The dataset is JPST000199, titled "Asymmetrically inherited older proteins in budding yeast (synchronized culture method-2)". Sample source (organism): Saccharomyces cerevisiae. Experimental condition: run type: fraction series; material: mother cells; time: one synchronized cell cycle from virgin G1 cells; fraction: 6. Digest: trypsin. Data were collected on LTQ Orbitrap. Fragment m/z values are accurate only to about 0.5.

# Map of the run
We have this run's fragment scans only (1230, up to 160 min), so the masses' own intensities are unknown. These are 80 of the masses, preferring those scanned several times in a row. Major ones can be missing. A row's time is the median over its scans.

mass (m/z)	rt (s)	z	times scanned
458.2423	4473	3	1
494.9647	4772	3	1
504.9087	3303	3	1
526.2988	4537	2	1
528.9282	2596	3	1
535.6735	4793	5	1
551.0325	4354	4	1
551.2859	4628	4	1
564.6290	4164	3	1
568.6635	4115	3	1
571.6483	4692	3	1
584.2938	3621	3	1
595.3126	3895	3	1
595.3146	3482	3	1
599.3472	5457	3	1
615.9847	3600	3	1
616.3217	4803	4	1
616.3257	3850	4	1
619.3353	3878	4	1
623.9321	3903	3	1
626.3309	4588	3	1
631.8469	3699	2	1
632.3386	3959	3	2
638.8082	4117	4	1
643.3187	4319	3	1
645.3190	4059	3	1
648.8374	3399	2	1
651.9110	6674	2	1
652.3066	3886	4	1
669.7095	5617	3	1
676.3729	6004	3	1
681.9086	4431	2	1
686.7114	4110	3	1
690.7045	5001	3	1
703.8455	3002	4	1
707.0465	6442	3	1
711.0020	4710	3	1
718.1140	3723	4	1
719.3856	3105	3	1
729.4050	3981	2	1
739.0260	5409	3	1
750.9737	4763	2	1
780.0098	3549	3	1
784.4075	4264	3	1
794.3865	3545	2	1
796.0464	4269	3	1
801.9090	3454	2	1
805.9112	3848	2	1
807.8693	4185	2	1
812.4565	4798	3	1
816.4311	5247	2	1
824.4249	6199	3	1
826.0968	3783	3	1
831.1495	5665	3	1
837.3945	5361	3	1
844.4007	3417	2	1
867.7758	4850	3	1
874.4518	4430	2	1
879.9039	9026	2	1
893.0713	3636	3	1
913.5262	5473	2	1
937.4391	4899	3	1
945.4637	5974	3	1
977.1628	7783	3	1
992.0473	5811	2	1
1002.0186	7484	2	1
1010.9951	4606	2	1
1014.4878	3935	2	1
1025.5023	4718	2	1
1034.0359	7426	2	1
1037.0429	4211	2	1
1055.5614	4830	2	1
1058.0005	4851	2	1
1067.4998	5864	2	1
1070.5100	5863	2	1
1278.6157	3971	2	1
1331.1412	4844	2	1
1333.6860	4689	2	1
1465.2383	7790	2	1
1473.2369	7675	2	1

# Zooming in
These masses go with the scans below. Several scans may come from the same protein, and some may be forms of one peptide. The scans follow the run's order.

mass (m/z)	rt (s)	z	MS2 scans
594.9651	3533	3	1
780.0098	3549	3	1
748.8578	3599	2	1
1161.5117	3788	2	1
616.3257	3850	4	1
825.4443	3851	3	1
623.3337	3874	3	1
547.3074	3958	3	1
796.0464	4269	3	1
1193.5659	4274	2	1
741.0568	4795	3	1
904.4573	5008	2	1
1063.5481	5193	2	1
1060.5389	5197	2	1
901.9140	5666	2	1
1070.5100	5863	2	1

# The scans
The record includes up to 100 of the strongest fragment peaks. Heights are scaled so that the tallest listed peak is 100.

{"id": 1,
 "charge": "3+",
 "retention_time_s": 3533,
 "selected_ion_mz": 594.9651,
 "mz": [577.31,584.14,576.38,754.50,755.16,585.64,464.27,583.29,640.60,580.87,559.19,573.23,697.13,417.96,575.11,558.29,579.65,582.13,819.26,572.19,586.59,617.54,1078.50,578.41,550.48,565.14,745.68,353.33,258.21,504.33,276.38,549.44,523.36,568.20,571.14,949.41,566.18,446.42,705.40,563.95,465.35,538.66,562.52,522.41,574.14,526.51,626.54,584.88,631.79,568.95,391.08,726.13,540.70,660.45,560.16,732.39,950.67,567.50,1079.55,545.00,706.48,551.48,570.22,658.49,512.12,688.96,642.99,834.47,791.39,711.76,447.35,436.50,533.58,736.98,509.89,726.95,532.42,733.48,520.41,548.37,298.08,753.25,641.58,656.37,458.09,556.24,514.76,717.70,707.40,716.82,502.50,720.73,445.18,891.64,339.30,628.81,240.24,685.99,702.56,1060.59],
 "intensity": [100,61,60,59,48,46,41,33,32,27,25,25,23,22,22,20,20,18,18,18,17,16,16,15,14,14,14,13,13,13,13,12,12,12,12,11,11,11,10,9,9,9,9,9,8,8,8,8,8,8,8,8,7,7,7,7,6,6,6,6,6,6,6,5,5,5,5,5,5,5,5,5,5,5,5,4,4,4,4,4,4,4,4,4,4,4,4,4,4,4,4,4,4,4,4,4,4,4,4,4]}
Call: RLGHIQEGC[+57.0215]DILDEK
Probability: 99%
Peak identities: 258.21 y2-H2O+, 276.38 y2+, 353.33 b6++, 391.08 y3+, 417.96 b7++, 446.42 b8++ or b4-H2O+, 464.27 b4+, 465.35 b4+ M+1, 504.33 y4+, 526.51 b9++, 577.31 b5+, 578.41 b5+ M+1, 584.14 b10++, 617.54 y5+, 640.60 b11++, 660.45 y11++, 697.13 b12++, 705.40 b6+, 706.48 b6+ M+1, 732.39 y6+, 754.50 b13++, 819.26 b14++, 834.47 b7+, 891.64 b8+, 949.41 y8+, 1078.50 y9+, 1079.55 y9+ M+1

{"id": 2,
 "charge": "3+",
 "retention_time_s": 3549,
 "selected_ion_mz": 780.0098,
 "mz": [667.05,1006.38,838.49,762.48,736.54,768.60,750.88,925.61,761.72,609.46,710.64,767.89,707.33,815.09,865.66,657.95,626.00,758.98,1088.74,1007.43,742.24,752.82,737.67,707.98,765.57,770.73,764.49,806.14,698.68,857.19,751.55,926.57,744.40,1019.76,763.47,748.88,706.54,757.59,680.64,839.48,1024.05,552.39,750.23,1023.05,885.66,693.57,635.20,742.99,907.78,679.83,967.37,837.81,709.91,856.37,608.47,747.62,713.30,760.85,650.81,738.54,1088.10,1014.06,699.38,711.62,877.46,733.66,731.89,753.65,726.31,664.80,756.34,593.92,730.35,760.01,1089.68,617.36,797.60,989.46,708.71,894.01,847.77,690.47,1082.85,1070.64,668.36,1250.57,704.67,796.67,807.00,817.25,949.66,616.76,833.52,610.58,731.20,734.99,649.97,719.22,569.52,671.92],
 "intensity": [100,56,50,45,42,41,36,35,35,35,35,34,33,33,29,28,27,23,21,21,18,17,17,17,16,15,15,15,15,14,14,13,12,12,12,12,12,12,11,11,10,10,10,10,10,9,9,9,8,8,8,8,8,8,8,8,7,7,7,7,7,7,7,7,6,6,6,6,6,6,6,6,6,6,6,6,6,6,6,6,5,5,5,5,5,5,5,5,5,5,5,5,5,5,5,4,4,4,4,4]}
Call: AGYNYHGNEPM[+15.9949]YSGATGEELR[+6.0201]
Probability: 90%
Alternative assignments: AGYNYHGNEP[+15.9949]MYSGATGEELR[+6.0201] 10%
Peak identities for the leading candidate: 552.39 y4+ or b10++, 609.46 y5+, 610.58 y5+ M+1, 626.00 b11++, 667.05 y12++, 706.54 b6+, 707.33 b12++, 710.64 y6+, 711.62 y6+ M+1, 750.88 b13++, 764.49 y7-NH3+, 806.14 b15-H2O++, 815.09 b15++, 838.49 y8+, 839.48 y8+ M+1, 865.66 b16++, 877.46 b8+, 925.61 y9+, 926.57 y9+ M+1, 967.37 y17++, 1006.38 b9+, 1007.43 b9+ M+1, 1023.05 b19++, 1024.05 y18++, 1088.74 y10+, 1089.68 y10+ M+1, 1250.57 b11+

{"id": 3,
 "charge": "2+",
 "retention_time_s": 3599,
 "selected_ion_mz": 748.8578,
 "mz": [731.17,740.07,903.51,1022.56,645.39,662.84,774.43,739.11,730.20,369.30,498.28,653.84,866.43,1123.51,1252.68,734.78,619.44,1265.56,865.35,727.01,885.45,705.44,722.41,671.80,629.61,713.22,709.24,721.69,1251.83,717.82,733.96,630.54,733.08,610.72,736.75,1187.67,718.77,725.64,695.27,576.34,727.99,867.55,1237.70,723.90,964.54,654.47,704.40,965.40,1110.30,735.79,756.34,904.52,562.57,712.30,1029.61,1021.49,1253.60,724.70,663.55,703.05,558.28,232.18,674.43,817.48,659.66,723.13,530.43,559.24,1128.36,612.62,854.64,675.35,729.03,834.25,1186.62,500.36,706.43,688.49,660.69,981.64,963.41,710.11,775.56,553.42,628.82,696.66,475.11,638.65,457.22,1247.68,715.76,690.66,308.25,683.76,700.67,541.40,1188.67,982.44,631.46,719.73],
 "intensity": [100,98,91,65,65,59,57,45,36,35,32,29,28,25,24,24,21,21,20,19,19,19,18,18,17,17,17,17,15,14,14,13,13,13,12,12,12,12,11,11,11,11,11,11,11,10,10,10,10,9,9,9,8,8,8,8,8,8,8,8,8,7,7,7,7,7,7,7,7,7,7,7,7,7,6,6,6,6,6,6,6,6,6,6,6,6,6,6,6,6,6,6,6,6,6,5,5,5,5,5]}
Call: unassigned

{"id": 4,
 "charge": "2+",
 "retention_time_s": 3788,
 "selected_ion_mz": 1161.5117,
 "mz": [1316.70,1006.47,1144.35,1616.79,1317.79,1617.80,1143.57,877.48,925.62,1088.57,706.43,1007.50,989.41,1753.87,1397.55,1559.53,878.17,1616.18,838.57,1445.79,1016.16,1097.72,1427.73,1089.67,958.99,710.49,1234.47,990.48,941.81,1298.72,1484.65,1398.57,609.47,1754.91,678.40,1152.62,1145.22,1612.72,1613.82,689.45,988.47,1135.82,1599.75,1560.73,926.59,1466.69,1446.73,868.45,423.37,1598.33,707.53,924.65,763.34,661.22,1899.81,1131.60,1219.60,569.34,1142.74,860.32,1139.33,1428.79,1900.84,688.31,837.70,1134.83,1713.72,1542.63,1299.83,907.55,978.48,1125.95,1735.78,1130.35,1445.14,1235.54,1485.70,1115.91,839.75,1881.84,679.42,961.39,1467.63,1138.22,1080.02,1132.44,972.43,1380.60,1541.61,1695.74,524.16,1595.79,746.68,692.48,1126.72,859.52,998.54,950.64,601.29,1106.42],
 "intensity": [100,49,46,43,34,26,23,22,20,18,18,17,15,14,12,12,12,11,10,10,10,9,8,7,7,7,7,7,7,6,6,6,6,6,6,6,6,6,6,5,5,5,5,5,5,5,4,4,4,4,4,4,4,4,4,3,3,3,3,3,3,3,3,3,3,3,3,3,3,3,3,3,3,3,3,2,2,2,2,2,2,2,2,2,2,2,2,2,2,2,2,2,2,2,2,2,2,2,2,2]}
Against scan 2, the neutral mass is about 16.00 Da lighter. Recurring here: scan 2's b6+, b8+, b9+, y5+, y6+, y8+, y9+ and y10+. Moved by the same mass, divided by the ion's charge: that scan's b11+ to 1234.47, y17++ to 958.99, y18++ to 1016.16.
Call: AGYNYHGNEPMYSGATGEELR[+6.0201]
Probability: 99%
Peak identities: 423.37 y3+, 569.34 b5+, 609.47 y5+, 678.40 a6+, 688.31 b6-H2O+, 689.45 b6-NH3+, 692.48 y6-H2O+, 706.43 b6+, 707.53 b6+ M+1, 710.49 y6+, 763.34 b7+, 838.57 y8+, 839.75 y8+ M+1, 859.52 b8-H2O+, 860.32 b8-NH3+, 877.48 b8+, 907.55 y9-H2O+, 925.62 y9+, 926.59 y9+ M+1, 958.99 y17++, 978.48 a9+, 988.47 b9-H2O+, 989.41 b9-NH3+, 990.48 b9-NH3+ M+1, 1006.47 b9+, 1007.50 b9+ M+1, 1016.16 y18++, 1088.57 y10+, 1089.67 y10+ M+1, 1097.72 y19++, 1152.62 parent-H2O++, 1219.60 y11+, 1234.47 b11+, 1235.54 b11+ M+1, 1298.72 y12-H2O+, 1299.83 y12-H2O+ M+1, 1316.70 y12+, 1317.79 y12+ M+1, 1380.60 b12-NH3+, 1397.55 b12+, 1398.57 b12+ M+1, 1427.73 y13-H2O+, 1445.79 y13+, 1446.73 y13+ M+1, 1466.69 b13-H2O+, 1484.65 b13+, 1485.70 b13+ M+1, 1541.61 b14+, 1595.79 b15-NH3+, 1599.75 y15-NH3+, 1612.72 b15+, 1613.82 b15+ M+1, 1616.79 y15+, 1617.80 y15+ M+1, 1695.74 b16-H2O+, 1713.72 b16+, 1735.78 y16-H2O+, 1753.87 y16+, 1754.91 y16+ M+1, 1881.84 b18-H2O+, 1899.81 b18+, 1900.84 b18+ M+1

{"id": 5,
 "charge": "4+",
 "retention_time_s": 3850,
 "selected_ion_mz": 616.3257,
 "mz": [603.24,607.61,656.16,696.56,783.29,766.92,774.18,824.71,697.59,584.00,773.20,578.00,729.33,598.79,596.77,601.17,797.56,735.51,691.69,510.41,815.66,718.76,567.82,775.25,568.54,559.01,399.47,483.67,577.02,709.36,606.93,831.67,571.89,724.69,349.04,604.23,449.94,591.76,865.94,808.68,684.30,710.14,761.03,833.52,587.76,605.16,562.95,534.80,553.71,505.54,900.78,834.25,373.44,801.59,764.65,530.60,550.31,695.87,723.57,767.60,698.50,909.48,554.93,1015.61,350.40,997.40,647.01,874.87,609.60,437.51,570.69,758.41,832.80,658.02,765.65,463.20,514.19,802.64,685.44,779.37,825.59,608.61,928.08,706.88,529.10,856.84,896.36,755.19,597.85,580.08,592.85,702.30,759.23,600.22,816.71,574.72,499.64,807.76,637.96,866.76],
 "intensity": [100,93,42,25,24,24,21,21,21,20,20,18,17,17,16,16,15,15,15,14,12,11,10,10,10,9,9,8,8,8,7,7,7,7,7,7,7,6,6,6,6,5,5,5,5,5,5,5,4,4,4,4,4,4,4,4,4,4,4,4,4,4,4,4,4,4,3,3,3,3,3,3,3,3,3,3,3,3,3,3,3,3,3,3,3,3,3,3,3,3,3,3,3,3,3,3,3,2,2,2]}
Call: ETDKEVVLTHPADETTSVHILK
Probability: 99%
Peak identities: 399.47 y7++ or y11-H2O+++, 483.67 y13+++, 510.41 y4+, 577.02 b10++, 603.24 b5+, 604.23 b5+ M+1, 607.61 y11++, 656.16 y12++, 696.56 y6+, 702.30 b6+, 718.76 b13++, 783.29 b14++ or b7-H2O+, 797.56 y7+, 801.59 b7+, 1015.61 b9+

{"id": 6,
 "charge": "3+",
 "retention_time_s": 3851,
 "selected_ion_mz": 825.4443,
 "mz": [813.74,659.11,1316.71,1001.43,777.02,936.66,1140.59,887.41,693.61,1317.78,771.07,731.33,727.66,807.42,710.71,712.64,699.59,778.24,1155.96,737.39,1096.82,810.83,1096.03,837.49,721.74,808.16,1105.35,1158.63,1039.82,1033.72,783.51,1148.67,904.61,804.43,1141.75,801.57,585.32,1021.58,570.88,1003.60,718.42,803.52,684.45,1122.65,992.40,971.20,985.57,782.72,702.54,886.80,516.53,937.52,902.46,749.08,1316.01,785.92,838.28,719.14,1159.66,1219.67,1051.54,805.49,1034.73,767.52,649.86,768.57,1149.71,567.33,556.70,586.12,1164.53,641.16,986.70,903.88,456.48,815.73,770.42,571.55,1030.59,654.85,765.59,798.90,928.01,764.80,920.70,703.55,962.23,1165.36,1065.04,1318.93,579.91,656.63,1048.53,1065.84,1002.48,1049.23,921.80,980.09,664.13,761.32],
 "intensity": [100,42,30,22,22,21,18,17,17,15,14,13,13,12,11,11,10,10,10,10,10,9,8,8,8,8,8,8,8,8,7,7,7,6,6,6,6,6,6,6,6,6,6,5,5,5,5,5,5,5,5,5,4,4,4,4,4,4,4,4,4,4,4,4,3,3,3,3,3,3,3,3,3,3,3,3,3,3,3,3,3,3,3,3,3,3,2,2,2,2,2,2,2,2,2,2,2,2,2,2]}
Call: ETDK[+6.0201]EVVLTHPADETTSVHILK[+6.0201]
Probability: 99%
Peak identities: 659.11 y12++, 699.59 b19+++, 702.54 y6+, 703.55 y6+ M+1, 710.71 y19+++, 712.64 b13-H2O++, 721.74 b13++, 727.66 y13++, 737.39 b20+++, 803.52 y7+, 807.42 b7+, 887.41 b16++ or y8-NH3+, 904.61 y8+, 1021.58 b9+, 1033.72 y9+, 1034.73 y9+ M+1, 1096.03 b20-H2O++, 1140.59 b10-H2O+, 1141.75 b10-H2O+ M+1, 1148.67 y10+, 1149.71 y10+ M+1, 1158.63 b10+, 1159.66 b10+ M+1, 1219.67 y11+, 1316.71 y12+, 1317.78 y12+ M+1

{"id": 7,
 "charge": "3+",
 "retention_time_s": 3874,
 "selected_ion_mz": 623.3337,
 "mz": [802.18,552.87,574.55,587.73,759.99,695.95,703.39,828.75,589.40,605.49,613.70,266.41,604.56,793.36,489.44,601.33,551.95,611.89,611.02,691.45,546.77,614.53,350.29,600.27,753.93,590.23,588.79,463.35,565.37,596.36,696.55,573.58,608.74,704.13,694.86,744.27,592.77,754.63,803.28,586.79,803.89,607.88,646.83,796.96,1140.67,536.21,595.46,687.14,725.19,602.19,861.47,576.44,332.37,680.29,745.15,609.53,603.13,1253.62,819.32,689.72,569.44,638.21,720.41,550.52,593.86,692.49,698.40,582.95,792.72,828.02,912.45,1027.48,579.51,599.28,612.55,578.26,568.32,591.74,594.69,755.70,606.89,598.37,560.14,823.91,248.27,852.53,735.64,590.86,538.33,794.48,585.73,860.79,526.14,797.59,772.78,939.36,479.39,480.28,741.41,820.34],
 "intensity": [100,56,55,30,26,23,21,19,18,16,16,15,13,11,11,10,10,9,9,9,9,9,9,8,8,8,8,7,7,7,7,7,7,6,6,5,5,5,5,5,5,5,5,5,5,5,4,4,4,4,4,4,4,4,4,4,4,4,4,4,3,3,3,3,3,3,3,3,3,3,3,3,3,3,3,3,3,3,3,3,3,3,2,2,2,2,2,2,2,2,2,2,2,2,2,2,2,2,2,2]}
Call: VIHIIDTNEHSEVDLK[+6.0201]
Probability: 99%
Peak identities: 266.41 y2+, 350.29 b3+, 552.87 y14+++, 576.44 b5+, 589.40 y10++, 646.83 y11++, 691.45 b6+, 692.49 b6+ M+1, 696.55 y6+, 703.39 y12++, 759.99 y13++, 793.36 b14-H2O++ or b14-NH3++, 802.18 b14++, 828.75 y14++

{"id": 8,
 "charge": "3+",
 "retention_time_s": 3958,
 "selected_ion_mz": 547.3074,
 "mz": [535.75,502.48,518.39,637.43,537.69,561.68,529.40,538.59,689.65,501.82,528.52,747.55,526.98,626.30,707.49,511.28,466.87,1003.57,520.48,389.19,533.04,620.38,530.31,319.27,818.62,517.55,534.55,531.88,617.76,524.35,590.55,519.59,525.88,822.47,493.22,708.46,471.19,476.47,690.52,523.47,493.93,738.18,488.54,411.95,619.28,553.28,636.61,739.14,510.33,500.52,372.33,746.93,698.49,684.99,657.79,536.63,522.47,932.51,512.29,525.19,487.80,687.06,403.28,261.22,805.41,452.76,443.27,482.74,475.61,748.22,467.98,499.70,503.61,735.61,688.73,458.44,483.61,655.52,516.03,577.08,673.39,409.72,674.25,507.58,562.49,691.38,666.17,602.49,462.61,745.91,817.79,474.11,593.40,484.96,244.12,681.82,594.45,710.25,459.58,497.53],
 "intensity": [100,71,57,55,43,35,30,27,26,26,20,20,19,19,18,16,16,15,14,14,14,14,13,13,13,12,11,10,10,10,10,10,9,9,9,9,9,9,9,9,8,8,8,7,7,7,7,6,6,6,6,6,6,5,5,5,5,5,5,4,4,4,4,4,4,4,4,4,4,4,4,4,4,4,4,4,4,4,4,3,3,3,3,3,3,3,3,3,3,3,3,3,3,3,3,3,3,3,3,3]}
Call: K[+6.0201]VNELVENALEQNK[+6.0201]
Probability: 98%
Peak identities: 319.27 y5++, 466.87 b8++, 476.47 y8++, 502.48 b9++, 524.35 y4+, 525.19 y4+ M+1, 525.88 y9++, 590.55 b5+, 620.38 y5-NH3+, 637.43 y5+, 689.65 b6+, 690.52 b6+ M+1, 818.62 b7+, 822.47 y7+, 932.51 b8+, 1003.57 b9+

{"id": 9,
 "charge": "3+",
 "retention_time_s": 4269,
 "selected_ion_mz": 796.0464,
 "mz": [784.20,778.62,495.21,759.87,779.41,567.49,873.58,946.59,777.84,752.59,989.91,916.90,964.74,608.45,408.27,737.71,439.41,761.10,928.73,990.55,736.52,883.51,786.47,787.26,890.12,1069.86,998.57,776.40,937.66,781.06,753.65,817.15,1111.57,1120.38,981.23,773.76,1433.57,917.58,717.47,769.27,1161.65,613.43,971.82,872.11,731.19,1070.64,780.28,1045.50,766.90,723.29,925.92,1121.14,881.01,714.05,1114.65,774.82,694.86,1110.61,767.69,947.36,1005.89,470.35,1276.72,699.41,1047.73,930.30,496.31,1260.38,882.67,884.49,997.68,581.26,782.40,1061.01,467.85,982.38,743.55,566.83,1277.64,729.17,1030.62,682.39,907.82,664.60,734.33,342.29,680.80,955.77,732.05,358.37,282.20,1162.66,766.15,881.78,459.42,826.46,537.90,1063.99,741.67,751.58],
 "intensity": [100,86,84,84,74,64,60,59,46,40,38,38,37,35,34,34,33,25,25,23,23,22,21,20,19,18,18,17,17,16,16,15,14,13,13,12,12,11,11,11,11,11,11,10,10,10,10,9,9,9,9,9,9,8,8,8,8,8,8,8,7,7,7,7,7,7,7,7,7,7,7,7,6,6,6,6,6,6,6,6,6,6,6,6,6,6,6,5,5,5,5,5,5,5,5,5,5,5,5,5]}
Call: ASTAKPPISEQDYDFQISC[+57.0215]TK
Probability: 99%
Peak identities: 408.27 y3+, 459.42 b5+, 495.21 y4+, 496.31 y4+ M+1, 608.45 y5+, 613.43 b12++, 694.86 b13++, 736.52 y6+, 752.59 b14++, 817.15 b15-H2O++, 881.01 b16-H2O++, 883.51 y7+, 884.49 y7+ M+1, 890.12 b16++, 937.66 b17-H2O++, 946.59 b17++, 964.74 y16++, 981.23 b18-H2O++, 989.91 b18++, 998.57 y8+, 1063.99 y18++, 1069.86 b19++, 1110.61 b11+, 1111.57 b20-H2O++, 1114.65 y19++, 1120.38 b20++, 1161.65 y9+, 1162.66 y9+ M+1, 1276.72 y10+, 1277.64 y10+ M+1

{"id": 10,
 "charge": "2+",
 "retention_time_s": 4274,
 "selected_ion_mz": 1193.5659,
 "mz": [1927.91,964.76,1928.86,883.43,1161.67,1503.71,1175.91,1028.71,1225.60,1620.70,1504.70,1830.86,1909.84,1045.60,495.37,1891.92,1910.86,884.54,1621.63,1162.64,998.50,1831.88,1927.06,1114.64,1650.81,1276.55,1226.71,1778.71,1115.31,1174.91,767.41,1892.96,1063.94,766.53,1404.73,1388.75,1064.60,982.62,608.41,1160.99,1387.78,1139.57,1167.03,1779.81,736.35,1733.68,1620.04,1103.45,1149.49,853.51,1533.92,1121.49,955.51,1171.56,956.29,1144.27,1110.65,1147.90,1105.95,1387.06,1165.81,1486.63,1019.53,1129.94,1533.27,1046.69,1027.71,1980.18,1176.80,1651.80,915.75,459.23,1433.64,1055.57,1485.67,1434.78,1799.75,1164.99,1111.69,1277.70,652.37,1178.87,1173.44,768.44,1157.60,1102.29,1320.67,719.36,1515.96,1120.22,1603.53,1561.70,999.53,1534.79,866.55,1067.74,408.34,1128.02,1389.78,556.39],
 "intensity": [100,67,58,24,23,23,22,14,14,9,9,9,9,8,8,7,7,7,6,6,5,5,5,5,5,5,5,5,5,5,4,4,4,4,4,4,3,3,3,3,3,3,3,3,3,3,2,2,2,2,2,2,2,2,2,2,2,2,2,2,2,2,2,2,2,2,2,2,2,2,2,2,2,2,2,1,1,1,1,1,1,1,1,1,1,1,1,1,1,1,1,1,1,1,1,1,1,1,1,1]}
The same neutral mass as scan 9, in a different charge state and at about the same time. Shared peaks include that scan's y6+, y7+, y8+, y9+, y10+, y16++, y18++ and y19++.
Call: ASTAKPPISEQDYDFQISC[+57.0215]TK
Probability: 99%
Peak identities: 495.37 y4+, 608.41 y5+, 736.35 y6+, 766.53 b8+, 767.41 y12++, 853.51 b9+, 883.43 y7+, 884.54 y7+ M+1, 955.51 y16-H2O++, 964.76 y16++, 982.62 b10+, 998.50 y8+, 999.53 y8+ M+1, 1028.71 y17++, 1063.94 y18++, 1110.65 b11+, 1111.69 b11+ M+1, 1114.64 y19++, 1161.67 y9+, 1162.64 y9+ M+1, 1225.60 b12+, 1226.71 b12+ M+1, 1276.55 y10+, 1277.70 y10+ M+1, 1388.75 b13+, 1389.78 b13+ M+1, 1404.73 y11+, 1503.71 b14+, 1504.70 b14+ M+1, 1620.70 y13+, 1621.63 y13+ M+1, 1650.81 b15+, 1651.80 b15+ M+1, 1733.68 y14+, 1778.71 b16+, 1779.81 b16+ M+1, 1830.86 y15+, 1831.88 y15+ M+1, 1891.92 b17+, 1892.96 b17+ M+1, 1909.84 y16-H2O+, 1927.91 y16+, 1928.86 y16+ M+1

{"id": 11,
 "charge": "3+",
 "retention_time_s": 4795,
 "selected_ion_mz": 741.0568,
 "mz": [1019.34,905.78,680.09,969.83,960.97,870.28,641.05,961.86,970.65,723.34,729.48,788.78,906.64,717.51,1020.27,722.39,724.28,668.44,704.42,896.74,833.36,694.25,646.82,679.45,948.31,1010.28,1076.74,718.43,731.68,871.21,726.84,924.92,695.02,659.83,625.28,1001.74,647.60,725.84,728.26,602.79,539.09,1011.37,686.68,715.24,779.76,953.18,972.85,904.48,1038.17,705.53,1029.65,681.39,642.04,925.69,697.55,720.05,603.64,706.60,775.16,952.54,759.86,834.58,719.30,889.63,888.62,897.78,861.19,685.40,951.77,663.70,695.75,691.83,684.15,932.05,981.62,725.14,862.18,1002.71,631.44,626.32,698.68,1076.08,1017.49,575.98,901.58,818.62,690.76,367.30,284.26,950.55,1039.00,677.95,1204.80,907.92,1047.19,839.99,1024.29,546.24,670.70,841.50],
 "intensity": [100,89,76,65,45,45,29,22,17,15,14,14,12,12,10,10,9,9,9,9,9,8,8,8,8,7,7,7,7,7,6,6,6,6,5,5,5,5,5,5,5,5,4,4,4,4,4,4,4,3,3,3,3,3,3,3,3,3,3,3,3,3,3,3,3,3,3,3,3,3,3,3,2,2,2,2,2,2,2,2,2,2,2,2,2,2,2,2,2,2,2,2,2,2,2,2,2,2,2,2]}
Call: ALVQAYEELKKDEC[+57.0215]GNLLK
Probability: 99%
Peak identities: 284.26 b3+, 641.05 y16-H2O+++ or y16-NH3+++, 680.09 y17+++, 704.42 y6+, 705.53 y6+ M+1, 717.51 y18+++, 788.78 y13++, 833.36 y7+, 870.28 y14++, 896.74 y15-H2O++, 904.48 b8+, 905.78 y15++, 960.97 y16-NH3++ or y16-H2O++, 969.83 y16++, 1017.49 b9+, 1019.34 y17++

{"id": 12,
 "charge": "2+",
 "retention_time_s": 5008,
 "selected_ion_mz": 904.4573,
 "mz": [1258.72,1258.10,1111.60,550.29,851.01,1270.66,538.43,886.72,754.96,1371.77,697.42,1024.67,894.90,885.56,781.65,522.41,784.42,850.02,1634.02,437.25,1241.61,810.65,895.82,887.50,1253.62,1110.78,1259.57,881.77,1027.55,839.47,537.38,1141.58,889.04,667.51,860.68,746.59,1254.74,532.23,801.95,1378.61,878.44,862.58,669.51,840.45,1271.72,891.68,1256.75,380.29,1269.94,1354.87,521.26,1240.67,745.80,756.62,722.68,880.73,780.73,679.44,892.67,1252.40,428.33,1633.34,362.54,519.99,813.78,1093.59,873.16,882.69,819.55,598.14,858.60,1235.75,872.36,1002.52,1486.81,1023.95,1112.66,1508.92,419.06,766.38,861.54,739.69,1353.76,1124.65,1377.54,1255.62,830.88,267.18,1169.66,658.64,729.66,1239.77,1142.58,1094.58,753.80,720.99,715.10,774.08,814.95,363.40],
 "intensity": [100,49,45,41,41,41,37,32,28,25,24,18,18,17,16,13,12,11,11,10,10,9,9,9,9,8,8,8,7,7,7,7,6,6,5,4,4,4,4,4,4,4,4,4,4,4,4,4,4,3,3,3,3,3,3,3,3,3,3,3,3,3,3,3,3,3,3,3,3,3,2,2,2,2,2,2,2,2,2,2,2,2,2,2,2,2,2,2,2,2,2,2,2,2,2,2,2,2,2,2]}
Call: GIEHIFSNENEPLFR[+6.0201]
Probability: 99%
Peak identities: 437.25 b4+, 522.41 a5+, 538.43 y4+, 550.29 b5+, 667.51 y5+, 669.51 a6+, 679.44 b6-H2O+, 697.42 b6+, 754.96 y12++, 766.38 b7-H2O+, 781.65 y6+, 784.42 b7+, 810.65 y13-H2O++, 819.55 y13++, 1024.67 y8+, 1027.55 b9+, 1093.59 y9-H2O+, 1111.60 y9+, 1112.66 y9+ M+1, 1124.65 b10-NH3+, 1141.58 b10+, 1142.58 b10+ M+1, 1240.67 y10-H2O+, 1241.61 y10-NH3+, 1253.62 b11-NH3+, 1254.74 b11-NH3+ M+1, 1258.72 y10+, 1259.57 y10+ M+1, 1270.66 b11+, 1271.72 b11+ M+1, 1353.76 y11-H2O+, 1371.77 y11+, 1508.92 y12+

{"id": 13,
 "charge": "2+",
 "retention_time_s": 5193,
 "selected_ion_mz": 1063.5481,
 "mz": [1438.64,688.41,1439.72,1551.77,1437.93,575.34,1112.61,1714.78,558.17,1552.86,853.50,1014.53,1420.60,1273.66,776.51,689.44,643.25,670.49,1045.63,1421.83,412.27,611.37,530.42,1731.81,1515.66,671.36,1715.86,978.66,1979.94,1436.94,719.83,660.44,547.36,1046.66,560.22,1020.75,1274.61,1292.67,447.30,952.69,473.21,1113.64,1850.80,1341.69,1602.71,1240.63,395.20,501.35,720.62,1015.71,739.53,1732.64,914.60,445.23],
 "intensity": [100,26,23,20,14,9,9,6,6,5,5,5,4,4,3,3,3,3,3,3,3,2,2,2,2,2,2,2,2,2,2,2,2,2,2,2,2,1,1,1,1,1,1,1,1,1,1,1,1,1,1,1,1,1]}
Call: GIQIYIPTQC[+57.0215]VNQSELEK[+6.0201]
Probability: 99%
Peak identities: 412.27 b4+, 558.17 b5-NH3+, 575.34 b5+, 611.37 y5+, 670.49 b6-H2O+, 688.41 b6+, 689.44 b6+ M+1, 719.83 y12++, 776.51 y13++, 853.50 y7+, 978.66 y16++, 1014.53 b9+, 1015.71 b9+ M+1, 1112.61 y9+, 1113.64 y9+ M+1, 1273.66 b11+, 1274.61 b11+ M+1, 1420.60 y12-H2O+, 1438.64 y12+, 1439.72 y12+ M+1, 1515.66 b13+, 1551.77 y13+, 1552.86 y13+ M+1, 1731.81 b15+, 1732.64 b15+ M+1

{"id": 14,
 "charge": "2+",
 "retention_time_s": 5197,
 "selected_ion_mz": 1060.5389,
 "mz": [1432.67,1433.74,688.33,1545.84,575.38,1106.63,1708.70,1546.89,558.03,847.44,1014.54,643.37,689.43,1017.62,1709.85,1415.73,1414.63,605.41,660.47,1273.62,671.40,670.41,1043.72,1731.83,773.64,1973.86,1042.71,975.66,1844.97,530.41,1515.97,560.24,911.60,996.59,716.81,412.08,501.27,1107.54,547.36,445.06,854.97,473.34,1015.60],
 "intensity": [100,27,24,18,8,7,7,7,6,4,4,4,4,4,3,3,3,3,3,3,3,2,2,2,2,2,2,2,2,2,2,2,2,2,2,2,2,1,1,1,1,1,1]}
Against scan 13, the neutral mass is about 6.02 Da lighter. The peaks in common include that scan's b5+, b6+, b9+, b11+ and b15+. Moved by the same mass: that scan's y5+ to 605.41, y7+ to 847.44, y9+ to 1106.63, y12+ to 1432.67, y13+ to 1545.84.
Call: GIQIYIPTQC[+57.0215]VNQSELEK
Probability: 99%
Peak identities: 575.38 b5+, 605.41 y5+, 660.47 a6+, 670.41 b6-H2O+, 671.40 b6-NH3+, 688.33 b6+, 689.43 b6+ M+1, 773.64 y13++, 847.44 y7+, 975.66 y16++, 996.59 b9-H2O+, 1014.54 b9+, 1015.60 b9+ M+1, 1106.63 y9+, 1107.54 y9+ M+1, 1273.62 b11+, 1414.63 y12-H2O+, 1415.73 y12-NH3+, 1432.67 y12+, 1433.74 y12+ M+1, 1545.84 y13+, 1546.89 y13+ M+1, 1708.70 y14+, 1709.85 y14+ M+1, 1731.83 b15+, 1844.97 b16+, 1973.86 b17+

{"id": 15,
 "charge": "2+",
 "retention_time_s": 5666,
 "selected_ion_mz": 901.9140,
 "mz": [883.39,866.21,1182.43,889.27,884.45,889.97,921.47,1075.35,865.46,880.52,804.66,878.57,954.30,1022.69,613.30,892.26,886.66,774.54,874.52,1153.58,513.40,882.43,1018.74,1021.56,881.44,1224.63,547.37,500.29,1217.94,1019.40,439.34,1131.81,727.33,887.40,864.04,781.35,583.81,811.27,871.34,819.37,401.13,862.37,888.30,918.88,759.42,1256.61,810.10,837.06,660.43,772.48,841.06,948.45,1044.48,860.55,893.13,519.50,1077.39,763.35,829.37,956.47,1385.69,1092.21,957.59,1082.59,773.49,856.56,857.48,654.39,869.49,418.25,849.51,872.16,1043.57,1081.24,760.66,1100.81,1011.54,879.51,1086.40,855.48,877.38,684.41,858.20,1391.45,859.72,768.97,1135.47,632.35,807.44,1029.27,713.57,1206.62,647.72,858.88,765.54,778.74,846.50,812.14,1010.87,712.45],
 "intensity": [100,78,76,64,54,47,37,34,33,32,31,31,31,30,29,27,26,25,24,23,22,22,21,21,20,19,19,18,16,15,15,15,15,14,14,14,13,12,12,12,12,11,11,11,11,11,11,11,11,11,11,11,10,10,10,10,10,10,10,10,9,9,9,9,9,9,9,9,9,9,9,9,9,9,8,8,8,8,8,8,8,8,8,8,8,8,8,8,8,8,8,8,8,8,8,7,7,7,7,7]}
Call: C[+57.0215]VTFAAMTFNIENER
Probability: 90%
Peak identities: 418.25 y3+, 547.37 y4+, 632.35 b6-H2O+, 660.43 y5+, 763.35 b7-H2O+, 772.48 y13++, 774.54 y6+, 781.35 b7+, 882.43 b8+, 921.47 y7+, 1011.54 b9-H2O+, 1135.47 y9-H2O+, 1153.58 y9+, 1206.62 y10-H2O+, 1224.63 y10+, 1256.61 b11+, 1385.69 b12+

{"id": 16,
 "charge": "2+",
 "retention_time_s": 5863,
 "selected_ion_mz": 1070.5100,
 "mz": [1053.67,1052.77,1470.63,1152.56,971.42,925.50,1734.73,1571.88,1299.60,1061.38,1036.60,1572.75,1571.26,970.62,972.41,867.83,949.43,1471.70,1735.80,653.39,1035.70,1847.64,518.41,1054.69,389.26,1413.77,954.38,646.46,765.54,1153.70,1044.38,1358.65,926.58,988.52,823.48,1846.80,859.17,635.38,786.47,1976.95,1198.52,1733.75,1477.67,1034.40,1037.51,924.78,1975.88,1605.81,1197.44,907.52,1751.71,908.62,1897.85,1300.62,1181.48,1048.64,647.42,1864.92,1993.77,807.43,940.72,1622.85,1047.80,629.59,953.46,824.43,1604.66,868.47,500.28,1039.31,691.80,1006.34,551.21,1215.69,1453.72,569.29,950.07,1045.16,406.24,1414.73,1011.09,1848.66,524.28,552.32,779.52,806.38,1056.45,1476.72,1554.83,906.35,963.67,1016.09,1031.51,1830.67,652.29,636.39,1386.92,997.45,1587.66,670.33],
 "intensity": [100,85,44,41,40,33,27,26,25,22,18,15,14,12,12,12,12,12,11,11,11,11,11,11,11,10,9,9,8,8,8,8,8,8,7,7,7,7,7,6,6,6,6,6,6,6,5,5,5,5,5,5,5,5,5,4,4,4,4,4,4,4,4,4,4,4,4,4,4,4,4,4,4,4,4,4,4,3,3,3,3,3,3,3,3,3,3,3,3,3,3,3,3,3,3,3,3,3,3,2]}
Call: QNYYTGNFVQC[+57.0215]LQEIEK[+6.0201]
Probability: 99%
Peak identities: 389.26 b3-NH3+, 406.24 b3+, 518.41 y8-H2O++, 524.28 y4+, 551.21 b4-H2O+, 569.29 b4+, 635.38 y5-NH3+, 636.39 y5-NH3+ M+1, 653.39 b5-NH3+, 670.33 b5+, 765.54 y6+, 786.47 y13++, 823.48 b7-H2O+, 867.83 y14++, 907.52 y7-H2O+, 925.50 y7+, 926.58 y7+ M+1, 949.43 y15++, 971.42 b8-NH3+, 972.41 b8-NH3+ M+1, 988.52 b8+, 1036.60 y8-NH3+, 1037.51 y8-NH3+ M+1, 1053.67 y8+, 1054.69 y8+ M+1, 1061.38 parent-H2O++, 1152.56 y9+, 1153.70 y9+ M+1, 1197.44 b10-H2O+, 1198.52 b10-NH3+, 1215.69 b10+, 1299.60 y10+, 1300.62 y10+ M+1, 1358.65 b11-NH3+, 1413.77 y11+, 1414.73 y11+ M+1, 1453.72 y12-NH3+, 1470.63 y12+, 1471.70 y12+ M+1, 1554.83 y13-NH3+, 1571.88 y13+, 1572.75 y13+ M+1, 1734.73 y14+, 1735.80 y14+ M+1, 1897.85 y15+

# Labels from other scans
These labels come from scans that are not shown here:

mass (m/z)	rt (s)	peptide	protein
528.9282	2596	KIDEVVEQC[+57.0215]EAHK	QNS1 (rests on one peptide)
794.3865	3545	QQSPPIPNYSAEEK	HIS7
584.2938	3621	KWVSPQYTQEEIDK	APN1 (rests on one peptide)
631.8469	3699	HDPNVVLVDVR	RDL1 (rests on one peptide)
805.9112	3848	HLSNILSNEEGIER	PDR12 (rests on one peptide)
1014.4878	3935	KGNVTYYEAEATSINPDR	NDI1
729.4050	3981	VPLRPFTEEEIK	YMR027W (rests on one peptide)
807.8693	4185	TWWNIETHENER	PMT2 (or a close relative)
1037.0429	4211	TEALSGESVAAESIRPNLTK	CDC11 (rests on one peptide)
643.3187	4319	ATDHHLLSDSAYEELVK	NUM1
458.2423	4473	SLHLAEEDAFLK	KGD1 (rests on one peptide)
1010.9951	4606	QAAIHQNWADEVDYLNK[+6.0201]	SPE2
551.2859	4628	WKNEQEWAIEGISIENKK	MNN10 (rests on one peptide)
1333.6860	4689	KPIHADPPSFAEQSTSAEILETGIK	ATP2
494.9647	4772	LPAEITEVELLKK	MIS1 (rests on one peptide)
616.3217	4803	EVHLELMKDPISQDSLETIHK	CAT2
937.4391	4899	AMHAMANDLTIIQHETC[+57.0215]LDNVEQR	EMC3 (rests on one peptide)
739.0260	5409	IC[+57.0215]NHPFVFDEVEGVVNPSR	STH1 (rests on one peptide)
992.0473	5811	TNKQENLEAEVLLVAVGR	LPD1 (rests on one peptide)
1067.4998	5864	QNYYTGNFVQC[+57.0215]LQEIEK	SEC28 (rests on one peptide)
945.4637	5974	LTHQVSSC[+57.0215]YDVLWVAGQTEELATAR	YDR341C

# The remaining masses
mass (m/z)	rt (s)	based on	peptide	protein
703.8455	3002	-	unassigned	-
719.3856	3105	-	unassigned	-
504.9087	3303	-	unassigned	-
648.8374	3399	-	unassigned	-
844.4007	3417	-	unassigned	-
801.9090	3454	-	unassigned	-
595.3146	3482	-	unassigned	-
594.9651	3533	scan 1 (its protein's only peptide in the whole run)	RLGHIQEGC[+57.0215]DILDEK	YKR018C (or a close relative) (rests on one peptide)
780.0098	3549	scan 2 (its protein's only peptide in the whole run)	AGYNYHGNEPM[+15.9949]YSGATGEELR[+6.0201] (site uncertain)	RPA135 (rests on one peptide)
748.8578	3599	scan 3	unassigned	-
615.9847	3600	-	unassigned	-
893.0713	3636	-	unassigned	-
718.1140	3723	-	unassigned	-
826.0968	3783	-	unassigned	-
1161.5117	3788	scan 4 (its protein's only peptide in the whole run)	AGYNYHGNEPMYSGATGEELR[+6.0201]	RPA135 (rests on one peptide)
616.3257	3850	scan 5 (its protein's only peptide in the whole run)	ETDKEVVLTHPADETTSVHILK	YMR099C (rests on one peptide)
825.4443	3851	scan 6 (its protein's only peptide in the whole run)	ETDK[+6.0201]EVVLTHPADETTSVHILK[+6.0201]	YMR099C (rests on one peptide)
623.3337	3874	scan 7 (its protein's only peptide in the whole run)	VIHIIDTNEHSEVDLK[+6.0201]	EKI1 (rests on one peptide)
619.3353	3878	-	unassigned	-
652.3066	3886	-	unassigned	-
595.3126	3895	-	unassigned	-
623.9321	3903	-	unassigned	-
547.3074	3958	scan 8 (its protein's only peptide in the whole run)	K[+6.0201]VNELVENALEQNK[+6.0201]	KRI1 (rests on one peptide)
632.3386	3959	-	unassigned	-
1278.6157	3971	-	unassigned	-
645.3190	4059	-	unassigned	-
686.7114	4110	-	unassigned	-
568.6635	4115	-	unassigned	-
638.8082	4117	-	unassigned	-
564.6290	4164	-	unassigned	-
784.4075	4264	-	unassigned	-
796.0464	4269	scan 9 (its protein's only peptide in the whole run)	ASTAKPPISEQDYDFQISC[+57.0215]TK	PMT7 (rests on one peptide)
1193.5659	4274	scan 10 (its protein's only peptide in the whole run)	ASTAKPPISEQDYDFQISC[+57.0215]TK	PMT7 (rests on one peptide)
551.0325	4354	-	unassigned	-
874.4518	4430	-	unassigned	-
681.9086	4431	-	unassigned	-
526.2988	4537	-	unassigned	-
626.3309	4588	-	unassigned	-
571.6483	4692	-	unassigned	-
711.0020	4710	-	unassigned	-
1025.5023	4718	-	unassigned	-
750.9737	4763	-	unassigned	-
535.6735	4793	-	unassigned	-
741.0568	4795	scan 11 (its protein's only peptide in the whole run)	ALVQAYEELKKDEC[+57.0215]GNLLK	MDM20 (rests on one peptide)
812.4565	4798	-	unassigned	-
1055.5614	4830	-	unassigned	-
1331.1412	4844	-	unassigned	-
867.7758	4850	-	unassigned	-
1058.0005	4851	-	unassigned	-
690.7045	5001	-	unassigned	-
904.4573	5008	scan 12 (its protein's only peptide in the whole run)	GIEHIFSNENEPLFR[+6.0201]	TOM1 (rests on one peptide)
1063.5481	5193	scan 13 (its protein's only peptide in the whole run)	GIQIYIPTQC[+57.0215]VNQSELEK[+6.0201]	ERG13 (rests on one peptide)
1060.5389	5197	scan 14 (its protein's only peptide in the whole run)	GIQIYIPTQC[+57.0215]VNQSELEK	ERG13 (rests on one peptide)
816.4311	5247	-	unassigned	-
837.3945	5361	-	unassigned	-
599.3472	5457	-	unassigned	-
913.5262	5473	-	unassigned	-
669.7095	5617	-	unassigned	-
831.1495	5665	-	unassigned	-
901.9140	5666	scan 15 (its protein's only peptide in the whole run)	C[+57.0215]VTFAAMTFNIENER	ZWF1 (rests on one peptide)
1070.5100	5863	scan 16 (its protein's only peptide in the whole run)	QNYYTGNFVQC[+57.0215]LQEIEK[+6.0201]	SEC28 (rests on one peptide)
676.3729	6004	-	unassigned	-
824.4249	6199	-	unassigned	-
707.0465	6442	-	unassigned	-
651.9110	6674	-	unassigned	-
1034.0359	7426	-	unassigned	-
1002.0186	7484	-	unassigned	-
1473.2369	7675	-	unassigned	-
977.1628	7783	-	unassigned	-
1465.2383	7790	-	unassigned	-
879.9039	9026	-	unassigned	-